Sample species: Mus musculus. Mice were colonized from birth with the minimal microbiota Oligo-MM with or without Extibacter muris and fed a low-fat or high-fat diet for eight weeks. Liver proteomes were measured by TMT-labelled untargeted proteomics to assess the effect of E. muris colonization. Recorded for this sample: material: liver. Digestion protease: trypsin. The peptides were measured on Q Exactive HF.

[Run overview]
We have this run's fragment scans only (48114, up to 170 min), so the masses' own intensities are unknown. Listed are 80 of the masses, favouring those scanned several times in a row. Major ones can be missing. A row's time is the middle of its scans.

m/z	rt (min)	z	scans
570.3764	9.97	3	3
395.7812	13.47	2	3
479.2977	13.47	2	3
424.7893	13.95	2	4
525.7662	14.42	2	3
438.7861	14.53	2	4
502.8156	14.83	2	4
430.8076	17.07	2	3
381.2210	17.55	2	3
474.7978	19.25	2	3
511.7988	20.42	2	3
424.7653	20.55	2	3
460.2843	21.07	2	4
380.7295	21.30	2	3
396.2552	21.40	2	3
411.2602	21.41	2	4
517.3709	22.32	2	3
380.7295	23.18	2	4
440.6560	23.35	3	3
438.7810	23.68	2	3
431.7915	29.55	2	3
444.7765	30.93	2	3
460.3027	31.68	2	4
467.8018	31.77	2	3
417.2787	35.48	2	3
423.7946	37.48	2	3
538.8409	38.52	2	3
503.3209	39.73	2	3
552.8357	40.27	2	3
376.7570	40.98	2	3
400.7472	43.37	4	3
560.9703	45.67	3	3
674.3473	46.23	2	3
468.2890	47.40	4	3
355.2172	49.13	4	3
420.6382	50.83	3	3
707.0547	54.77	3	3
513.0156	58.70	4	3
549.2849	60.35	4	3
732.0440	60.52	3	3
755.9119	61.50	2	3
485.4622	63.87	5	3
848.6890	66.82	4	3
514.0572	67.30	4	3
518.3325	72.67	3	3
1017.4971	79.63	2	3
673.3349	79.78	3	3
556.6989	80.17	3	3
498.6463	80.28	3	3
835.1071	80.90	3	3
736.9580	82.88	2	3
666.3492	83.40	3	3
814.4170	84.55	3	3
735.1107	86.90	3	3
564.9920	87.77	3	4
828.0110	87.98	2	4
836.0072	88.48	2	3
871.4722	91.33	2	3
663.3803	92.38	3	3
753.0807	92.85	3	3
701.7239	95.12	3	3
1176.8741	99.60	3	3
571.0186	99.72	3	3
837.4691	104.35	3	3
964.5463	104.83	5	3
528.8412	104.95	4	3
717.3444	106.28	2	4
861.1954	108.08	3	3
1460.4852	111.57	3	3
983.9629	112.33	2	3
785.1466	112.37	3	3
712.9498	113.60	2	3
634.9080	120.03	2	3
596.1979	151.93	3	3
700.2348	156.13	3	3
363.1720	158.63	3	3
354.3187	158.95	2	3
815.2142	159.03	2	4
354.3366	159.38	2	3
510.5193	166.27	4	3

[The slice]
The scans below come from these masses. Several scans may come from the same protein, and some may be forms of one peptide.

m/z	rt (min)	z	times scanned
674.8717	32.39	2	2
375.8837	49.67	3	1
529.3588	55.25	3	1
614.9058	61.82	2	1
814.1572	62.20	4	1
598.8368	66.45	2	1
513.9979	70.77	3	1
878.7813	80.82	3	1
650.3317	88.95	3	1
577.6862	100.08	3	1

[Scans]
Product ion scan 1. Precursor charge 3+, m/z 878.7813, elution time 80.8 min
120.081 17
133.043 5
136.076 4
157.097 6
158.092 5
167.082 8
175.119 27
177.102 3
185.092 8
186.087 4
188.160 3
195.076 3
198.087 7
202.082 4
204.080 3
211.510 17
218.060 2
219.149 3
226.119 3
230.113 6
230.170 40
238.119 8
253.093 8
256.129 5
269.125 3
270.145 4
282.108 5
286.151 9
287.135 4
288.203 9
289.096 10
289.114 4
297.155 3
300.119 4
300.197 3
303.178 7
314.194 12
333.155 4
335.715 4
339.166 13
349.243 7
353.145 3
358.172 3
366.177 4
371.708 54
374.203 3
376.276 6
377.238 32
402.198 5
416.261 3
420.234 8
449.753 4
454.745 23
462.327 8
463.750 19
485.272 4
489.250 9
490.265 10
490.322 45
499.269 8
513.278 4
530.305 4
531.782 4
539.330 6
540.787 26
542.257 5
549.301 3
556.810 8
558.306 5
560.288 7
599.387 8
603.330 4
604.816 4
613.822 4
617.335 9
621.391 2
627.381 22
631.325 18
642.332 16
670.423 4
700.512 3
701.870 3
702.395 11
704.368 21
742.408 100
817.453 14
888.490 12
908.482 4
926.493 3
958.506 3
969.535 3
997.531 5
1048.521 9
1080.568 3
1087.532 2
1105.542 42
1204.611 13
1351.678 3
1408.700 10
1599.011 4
Explained peaks:
ion	m/z
y1+	175.119
y2+	303.178
y3+	416.261
y4+	530.305
y5+	617.335
y6+	704.368
y7+	817.453
y8+	888.490
y9+	1048.521
y10+	1105.542
y11+	1204.611
y12+	1351.678
y13+	1408.700
b1+	377.238
b2+	490.322
b3+	627.381
b3++	314.194
b4+	742.408
b4++	371.708
b5++	420.234
b6+	926.493
b6++	463.750
b7+	997.531
b7++	499.269
b9++	613.822
b10++	642.332
y1-NH3+	158.092
y2-NH3+	286.151
y4-NH3+	513.278
y10-H2O+	1087.532
b6-H2O+	908.482
b6-H2O++	454.745
b7-H2O++	490.265
b8-H2O+	1080.568
b8-H2O++	540.787
b9-H2O++	604.816
a1+	349.243
a2+	462.327
a3+	599.387
a7+	969.535
internal VG	157.097
internal PS-H2O	167.082
internal PS	185.092
internal QG	186.087
internal SN	202.082
internal GC(+57.02)	218.060
internal TQ	230.113
internal PSA-H2O	238.119
internal HD	253.093
internal PSA	256.129
internal TQG-H2O	269.125
internal DPS-H2O	282.108
internal TQG	287.135
internal GC(+57.02)A	289.096
internal SSN	289.114
internal DPS	300.119
internal QGF	333.155
internal ATQG	358.172
internal LHD	366.177
internal LSSN	402.198
internal PSATQG	542.257
imm F	120.081
imm C(cam)	133.043
intact tag	230.170
Candidates:
  (+229.16)-FLHDPSATQGFVGC(+57.02)ALSSNIQR [99%]
From: Selenium-binding protein 2 (Selenbp2, Q63836) (or a close relative)

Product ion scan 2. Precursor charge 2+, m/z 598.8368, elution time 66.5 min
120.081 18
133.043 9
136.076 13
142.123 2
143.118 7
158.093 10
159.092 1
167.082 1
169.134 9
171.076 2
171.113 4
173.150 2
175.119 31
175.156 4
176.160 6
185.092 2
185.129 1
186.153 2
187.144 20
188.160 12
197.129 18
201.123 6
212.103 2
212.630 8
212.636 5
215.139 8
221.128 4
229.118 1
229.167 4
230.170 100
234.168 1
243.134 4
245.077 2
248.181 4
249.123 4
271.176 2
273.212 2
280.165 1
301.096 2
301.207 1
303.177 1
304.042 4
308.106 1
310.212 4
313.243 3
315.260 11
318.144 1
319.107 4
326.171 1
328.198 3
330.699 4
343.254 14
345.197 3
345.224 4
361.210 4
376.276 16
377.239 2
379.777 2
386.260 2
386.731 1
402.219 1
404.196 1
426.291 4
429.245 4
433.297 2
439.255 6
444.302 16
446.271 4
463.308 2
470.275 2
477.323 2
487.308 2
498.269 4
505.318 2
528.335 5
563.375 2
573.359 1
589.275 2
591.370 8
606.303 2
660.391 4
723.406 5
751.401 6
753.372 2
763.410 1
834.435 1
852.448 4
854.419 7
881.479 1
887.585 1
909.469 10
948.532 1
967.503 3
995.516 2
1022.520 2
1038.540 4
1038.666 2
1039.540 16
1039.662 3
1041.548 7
Explained peaks:
ion	m/z
y1+	175.119
y3+	345.224
y4+	446.271
y5+	606.303
y6+	753.372
y7+	854.419
b1+	343.254
b2+	444.302
b3+	591.370
b4+	751.401
b5+	852.448
b6+	909.469
y1-NH3+	158.093
y2-NH3+	271.176
y3-NH3+	328.198
y4-NH3+	429.245
y5-NH3+	589.275
b2-H2O+	426.291
b3-H2O+	573.359
b5-H2O+	834.435
a1+	315.260
a3+	563.375
a4+	723.406
a6+	881.479
internal C(+57.02)TG-H2O	301.096
internal C(+57.02)TG	319.107
imm F	120.081
imm C(cam)	133.043
intact tag	230.170
Candidates:
  (+229.16)-ITFC(+57.02)TGIR [99%]
From: 26S proteasome non-ATPase regulatory subunit 4 (Psmd4, O35226)

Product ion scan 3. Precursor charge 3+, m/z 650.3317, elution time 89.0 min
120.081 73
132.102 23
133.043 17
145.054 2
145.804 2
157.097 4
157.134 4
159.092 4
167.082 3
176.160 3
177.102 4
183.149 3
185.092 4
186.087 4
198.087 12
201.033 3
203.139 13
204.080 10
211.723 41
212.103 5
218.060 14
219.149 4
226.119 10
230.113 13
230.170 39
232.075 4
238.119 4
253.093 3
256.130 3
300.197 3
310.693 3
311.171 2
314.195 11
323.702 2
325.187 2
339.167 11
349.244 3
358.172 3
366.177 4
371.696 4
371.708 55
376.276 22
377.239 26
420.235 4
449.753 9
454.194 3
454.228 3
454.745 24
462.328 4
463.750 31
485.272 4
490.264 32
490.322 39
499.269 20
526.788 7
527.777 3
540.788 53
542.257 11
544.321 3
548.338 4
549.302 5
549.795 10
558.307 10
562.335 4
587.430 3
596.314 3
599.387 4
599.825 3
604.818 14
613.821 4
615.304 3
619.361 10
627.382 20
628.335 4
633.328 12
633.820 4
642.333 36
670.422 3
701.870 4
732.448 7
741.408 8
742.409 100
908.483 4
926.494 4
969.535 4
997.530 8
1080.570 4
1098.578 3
Against scan 1, the neutral mass is about 685.35 Da lighter. Recurring here: scan 1's b4++, b5++, b6+, b6++, b7+, b7++, b9++ and b10++. Moved by the same mass: scan 1's y7+ to 132.102 (y1+ here), y8+ to 203.139 (y2+ here).
Explained peaks:
ion	m/z
y1+	132.102
y2+	203.139
b1+	377.239
b2+	490.322
b3+	627.382
b3++	314.195
b4+	742.409
b4++	371.708
b5++	420.235
b6+	926.494
b6++	463.750
b7+	997.530
b7++	499.269
b8+	1098.578
b8++	549.795
b9++	613.821
b10++	642.333
b6-H2O+	908.483
b6-H2O++	454.745
b7-H2O++	490.264
b8-H2O+	1080.570
b8-H2O++	540.788
b9-H2O++	604.818
b10-H2O++	633.328
b10-NH3++	633.820
a1+	349.244
a2+	462.328
a3+	599.387
a7+	969.535
internal VG	157.097
internal PS-H2O	167.082
internal PS	185.092
internal QG	186.087
internal C(+57.02)A-CO	204.080
internal TQ-H2O	212.103
internal GC(+57.02)	218.060
internal TQ	230.113
internal C(+57.02)A	232.075
internal PSA-H2O	238.119
internal HD	253.093
internal PSA	256.130
internal ATQG	358.172
internal LHD	366.177
internal PSATQG	542.257
imm F	120.081
imm C(cam)	133.043
intact tag	230.170
Candidates:
  (+229.16)-FLHDPSATQGFVGC(+57.02)AL [99%]
From: Selenium-binding protein 2 (Selenbp2, Q63836) (or a close relative)

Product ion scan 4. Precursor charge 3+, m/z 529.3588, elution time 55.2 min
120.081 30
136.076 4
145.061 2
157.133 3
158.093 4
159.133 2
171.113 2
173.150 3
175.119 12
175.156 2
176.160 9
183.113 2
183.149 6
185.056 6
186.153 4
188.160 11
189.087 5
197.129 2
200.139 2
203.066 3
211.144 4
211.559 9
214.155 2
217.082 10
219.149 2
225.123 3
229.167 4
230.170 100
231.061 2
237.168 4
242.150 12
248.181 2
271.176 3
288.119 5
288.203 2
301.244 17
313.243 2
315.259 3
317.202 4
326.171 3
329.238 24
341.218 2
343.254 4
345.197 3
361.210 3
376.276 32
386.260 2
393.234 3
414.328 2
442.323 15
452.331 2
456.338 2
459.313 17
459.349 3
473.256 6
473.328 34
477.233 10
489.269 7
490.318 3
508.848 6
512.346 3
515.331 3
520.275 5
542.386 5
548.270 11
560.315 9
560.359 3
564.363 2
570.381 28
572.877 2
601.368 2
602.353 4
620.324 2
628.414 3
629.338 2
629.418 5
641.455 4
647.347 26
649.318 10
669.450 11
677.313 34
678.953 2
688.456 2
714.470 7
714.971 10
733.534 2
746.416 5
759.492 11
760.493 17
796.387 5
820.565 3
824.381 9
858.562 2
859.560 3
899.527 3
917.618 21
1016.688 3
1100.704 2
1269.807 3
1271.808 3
Explained peaks:
ion	m/z
y1+	376.276
y2+	733.534
y3+	820.565
y4+	917.618
y4++	459.313
y5+	1016.688
y5++	508.848
y6++	572.877
y7++	629.418
b1+	329.238
b2+	442.323
b3+	570.381
b4+	669.450
y6-NH3++	564.363
a1+	301.244
a2+	414.328
a3+	542.386
a4+	641.455
internal IQV	341.218
intact tag	230.170
Candidates:
  (+229.16)-VIQVPSK(+229.16)K(+229.16) [99%]
From: Selenium-binding protein 2 (Selenbp2, Q63836) (or a close relative)

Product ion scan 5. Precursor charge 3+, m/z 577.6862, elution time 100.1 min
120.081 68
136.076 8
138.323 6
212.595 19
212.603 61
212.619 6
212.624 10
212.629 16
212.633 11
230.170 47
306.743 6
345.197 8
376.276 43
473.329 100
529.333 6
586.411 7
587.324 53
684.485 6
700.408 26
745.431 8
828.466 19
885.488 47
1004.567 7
Explained peaks:
ion	m/z
y1+	376.276
y2+	473.329
y3+	586.411
b1+	345.197
b3+	587.324
b4+	700.408
b5+	828.466
b6+	885.488
imm F	120.081
intact tag	230.170
Candidates:
  (+229.16)-DIELQGFLIPK(+229.16) [99%]
From: Cytochrome P450 (Cyp2d22, Q9JKY7)

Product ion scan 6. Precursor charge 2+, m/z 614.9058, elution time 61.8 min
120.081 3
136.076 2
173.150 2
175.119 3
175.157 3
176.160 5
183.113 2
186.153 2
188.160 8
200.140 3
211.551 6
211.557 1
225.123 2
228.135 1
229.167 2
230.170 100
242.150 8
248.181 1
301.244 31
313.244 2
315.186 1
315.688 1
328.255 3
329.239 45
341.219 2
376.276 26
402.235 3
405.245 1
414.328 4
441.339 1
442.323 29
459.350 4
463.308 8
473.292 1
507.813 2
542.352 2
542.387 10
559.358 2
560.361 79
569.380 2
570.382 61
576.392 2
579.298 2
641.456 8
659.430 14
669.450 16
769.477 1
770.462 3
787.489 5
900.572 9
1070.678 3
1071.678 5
Against scan 4, this peptide measures about 357.26 Da lighter. Recurring here: scan 4's b1+, b2+, b3+, b4+ and y1+. Moved by the same mass: that scan's y3+ to 463.308 (y2+ here), y4+ to 560.361 (y3+ here), y5+ to 659.430 (y4+ here).
Explained peaks:
ion	m/z
y1+	376.276
y2+	463.308
y3+	560.361
y4+	659.430
y5+	787.489
y6+	900.572
b1+	329.239
b2+	442.323
b3+	570.382
b4+	669.450
y3-H2O+	542.352
y5-H2O+	769.477
y5-NH3+	770.462
a1+	301.244
a2+	414.328
a3+	542.387
a4+	641.456
internal QV-CO	200.140
internal QV	228.135
internal IQ	242.150
internal IQV	341.219
intact tag	230.170
Candidates:
  (+229.16)-VIQVPSK(+229.16) [99%]
From: Selenium-binding protein 2 (Selenbp2, Q63836) (or a close relative)

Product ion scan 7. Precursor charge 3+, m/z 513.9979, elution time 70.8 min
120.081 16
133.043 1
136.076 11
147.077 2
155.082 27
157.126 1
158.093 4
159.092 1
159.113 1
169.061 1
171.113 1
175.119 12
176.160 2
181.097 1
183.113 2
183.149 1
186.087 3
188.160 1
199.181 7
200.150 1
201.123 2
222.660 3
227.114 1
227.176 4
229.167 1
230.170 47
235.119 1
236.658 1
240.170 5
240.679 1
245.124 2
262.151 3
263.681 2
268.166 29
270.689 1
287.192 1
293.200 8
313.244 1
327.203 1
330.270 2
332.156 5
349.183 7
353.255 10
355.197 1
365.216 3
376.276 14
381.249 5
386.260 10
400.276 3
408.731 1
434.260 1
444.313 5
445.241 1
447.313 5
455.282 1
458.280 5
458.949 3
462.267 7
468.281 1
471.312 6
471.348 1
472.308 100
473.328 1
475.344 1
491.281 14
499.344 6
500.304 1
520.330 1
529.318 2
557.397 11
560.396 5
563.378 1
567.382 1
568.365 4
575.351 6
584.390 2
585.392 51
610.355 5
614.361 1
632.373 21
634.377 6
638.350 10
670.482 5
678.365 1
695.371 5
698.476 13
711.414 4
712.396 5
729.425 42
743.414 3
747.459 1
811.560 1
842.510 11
Explained peaks:
ion	m/z
y1+	175.119
y2+	262.151
y3+	349.183
y4+	462.267
y5+	575.351
y6+	632.373
y7+	729.425
y7++	365.216
y8+	842.510
b2+	472.308
b2++	236.658
b3+	585.392
b3++	293.200
b4+	698.476
b5+	811.560
y1-NH3+	158.093
y2-NH3+	245.124
y3-NH3+	332.156
y4-NH3+	445.241
y6-H2O+	614.361
y7-H2O+	711.414
y7-NH3+	712.396
b2-NH3+	455.282
b3-H2O+	567.382
b3-NH3+	568.365
a2+	444.313
a3+	557.397
a4+	670.482
internal PG	155.082
internal GL	171.113
internal IS-H2O	183.113
internal LI-CO	199.181
internal IS	201.123
internal LI	227.176
internal LPG	268.166
internal ILPG	381.249
internal PGLIS	468.281
internal K(+229.16)L	471.348
intact tag	230.170
Candidates:
  NK(+229.16)LILPGLISSR [99%]
From: Selenium-binding protein 2 (Selenbp2, Q63836) (or a close relative)

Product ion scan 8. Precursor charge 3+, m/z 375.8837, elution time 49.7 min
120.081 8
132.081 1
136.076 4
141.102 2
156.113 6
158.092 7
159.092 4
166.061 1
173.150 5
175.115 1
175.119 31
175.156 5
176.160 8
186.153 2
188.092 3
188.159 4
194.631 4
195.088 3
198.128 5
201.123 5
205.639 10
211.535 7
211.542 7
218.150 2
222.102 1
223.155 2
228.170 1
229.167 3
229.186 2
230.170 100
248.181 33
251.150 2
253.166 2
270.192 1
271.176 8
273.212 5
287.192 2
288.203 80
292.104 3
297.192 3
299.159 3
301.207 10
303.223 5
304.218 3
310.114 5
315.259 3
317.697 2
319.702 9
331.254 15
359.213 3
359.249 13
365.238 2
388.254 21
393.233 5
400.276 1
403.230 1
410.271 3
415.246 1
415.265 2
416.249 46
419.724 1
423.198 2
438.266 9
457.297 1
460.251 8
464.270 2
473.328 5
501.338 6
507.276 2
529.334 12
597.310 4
Explained peaks:
ion	m/z
y1+	175.119
y2+	288.203
y3+	403.230
y4+	460.251
y5+	597.310
y5++	299.159
b1+	416.249
b2+	529.334
b5++	419.724
y1-NH3+	158.092
y2-H2O+	270.192
y2-NH3+	271.176
a1+	388.254
a2+	501.338
internal HGD	310.114
internal LHGD	423.198
imm W	159.092
intact tag	230.170
Candidates:
  (+229.16)-WLHGDIR [99%]
From: Selenium-binding protein 2 (Selenbp2, Q63836) (or a close relative)

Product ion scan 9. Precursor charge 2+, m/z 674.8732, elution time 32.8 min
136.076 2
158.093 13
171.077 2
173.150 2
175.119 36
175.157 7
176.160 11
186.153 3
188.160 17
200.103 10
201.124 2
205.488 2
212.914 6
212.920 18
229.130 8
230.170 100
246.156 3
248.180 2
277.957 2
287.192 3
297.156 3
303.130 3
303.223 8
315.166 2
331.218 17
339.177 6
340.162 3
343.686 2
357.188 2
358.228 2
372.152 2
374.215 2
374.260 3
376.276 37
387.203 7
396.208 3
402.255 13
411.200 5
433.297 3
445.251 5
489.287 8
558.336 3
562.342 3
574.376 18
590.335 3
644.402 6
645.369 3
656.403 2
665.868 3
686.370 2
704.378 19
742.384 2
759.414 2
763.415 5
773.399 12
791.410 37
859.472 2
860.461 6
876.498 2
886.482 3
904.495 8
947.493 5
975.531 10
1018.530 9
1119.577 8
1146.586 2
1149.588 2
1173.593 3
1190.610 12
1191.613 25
Explained peaks:
ion	m/z
y1+	175.119
y2+	246.156
y3+	374.215
y4+	445.251
y5+	558.336
y6+	645.369
y7+	759.414
y8+	860.461
y9+	947.493
y10+	1018.530
b1+	331.218
b2+	402.255
b3+	489.287
b4+	590.335
b5+	704.378
b6+	791.410
b7+	904.495
b8+	975.531
y1-NH3+	158.093
y2-NH3+	229.130
y3-NH3+	357.188
y7-NH3+	742.384
b5-H2O+	686.370
b6-H2O+	773.399
b7-H2O+	886.482
a1+	303.223
a2+	374.260
a4+	562.342
a6+	763.415
a7+	876.498
parent-H2O++	665.868
internal AQ	200.103
internal SI	201.124
internal NSI-H2O	297.156
internal STN	303.130
internal NSI	315.166
intact tag	230.170
Candidates:
  (+229.16)-TASTNSIAQAR [99%]
From: Guanine nucleotide-binding protein G(I)/G(S)/G(O) subunit gamma-12 (Gng12, Q9DAS9)

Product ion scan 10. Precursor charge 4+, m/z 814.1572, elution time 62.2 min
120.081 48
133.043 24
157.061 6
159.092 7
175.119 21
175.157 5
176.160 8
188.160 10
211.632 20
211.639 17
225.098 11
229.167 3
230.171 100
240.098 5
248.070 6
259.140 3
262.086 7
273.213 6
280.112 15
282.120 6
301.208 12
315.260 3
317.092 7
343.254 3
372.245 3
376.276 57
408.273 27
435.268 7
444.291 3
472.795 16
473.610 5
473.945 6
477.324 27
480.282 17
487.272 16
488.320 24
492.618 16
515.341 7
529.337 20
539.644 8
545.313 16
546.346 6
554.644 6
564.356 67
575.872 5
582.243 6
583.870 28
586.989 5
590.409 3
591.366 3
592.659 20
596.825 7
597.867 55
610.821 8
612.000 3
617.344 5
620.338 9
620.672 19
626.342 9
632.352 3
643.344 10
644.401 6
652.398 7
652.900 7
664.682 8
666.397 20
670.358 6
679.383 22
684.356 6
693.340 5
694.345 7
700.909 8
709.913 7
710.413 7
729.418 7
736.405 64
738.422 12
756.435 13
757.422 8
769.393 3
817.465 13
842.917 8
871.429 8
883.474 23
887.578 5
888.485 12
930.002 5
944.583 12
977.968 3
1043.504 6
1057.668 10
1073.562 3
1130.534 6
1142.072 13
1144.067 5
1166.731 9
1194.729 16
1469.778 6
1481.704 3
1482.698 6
Explained peaks:
ion	m/z
y1+	376.276
y2+	477.324
y3+	564.356
y4+	679.383
y5+	736.405
y6+	883.474
y7+	1043.504
y8+	1130.534
b1+	343.254
b3++	408.273
b4+	944.583
b4++	472.795
b5+	1057.668
b5++	529.337
b6+	1194.729
b6++	597.867
b7++	666.397
b8++	709.913
b8+++	473.610
b9++	738.422
b9+++	492.618
b10+++	554.644
b11++	888.485
b11+++	592.659
b12+++	626.342
y3-H2O+	546.346
b8-H2O++	700.909
b9-H2O++	729.418
b12-H2O++	930.002
a1+	315.260
a6+	1166.731
internal HS	225.098
internal C(+57.02)S	248.070
internal TC(+57.02)	262.086
internal HSG	282.120
imm F	120.081
imm C(cam)	133.043
imm W	159.092
intact tag	230.171
b8+++ 13C	473.945
b8++ 13C	710.413
Candidates:
  (+229.16)-LK(+229.16)DELHHSGWNTC(+57.02)SSC(+57.02)FGDSTK(+229.16) [99%]
From: Selenium-binding protein 2 (Selenbp2, Q63836) (or a close relative)

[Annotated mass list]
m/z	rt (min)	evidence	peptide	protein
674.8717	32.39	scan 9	(+229.16)-TASTNSIAQAR	Gng12
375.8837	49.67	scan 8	(+229.16)-WLHGDIR	Selenbp2 (or a close relative)
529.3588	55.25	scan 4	(+229.16)-VIQVPSK(+229.16)K(+229.16)	Selenbp2 (or a close relative)
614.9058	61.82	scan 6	(+229.16)-VIQVPSK(+229.16)	Selenbp2 (or a close relative)
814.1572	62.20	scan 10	(+229.16)-LK(+229.16)DELHHSGWNTC(+57.02)SSC(+57.02)FGDSTK(+229.16)	Selenbp2 (or a close relative)
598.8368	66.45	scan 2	(+229.16)-ITFC(+57.02)TGIR	Psmd4
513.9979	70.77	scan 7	NK(+229.16)LILPGLISSR	Selenbp2 (or a close relative)
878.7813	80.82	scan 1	(+229.16)-FLHDPSATQGFVGC(+57.02)ALSSNIQR	Selenbp2 (or a close relative)
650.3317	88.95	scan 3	(+229.16)-FLHDPSATQGFVGC(+57.02)AL	Selenbp2 (or a close relative)
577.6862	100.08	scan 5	(+229.16)-DIELQGFLIPK(+229.16)	Cyp2d22

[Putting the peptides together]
- Scans 1, 3, 4, 6, 7, 8 and 10: 7 peptides of Selenium-binding protein 2 (Selenbp2, Q63836). These scans cover residues 68-89, 92-103, 255-276, 290-297 and 327-333 of its 472 residues. Each could also come from a close relative.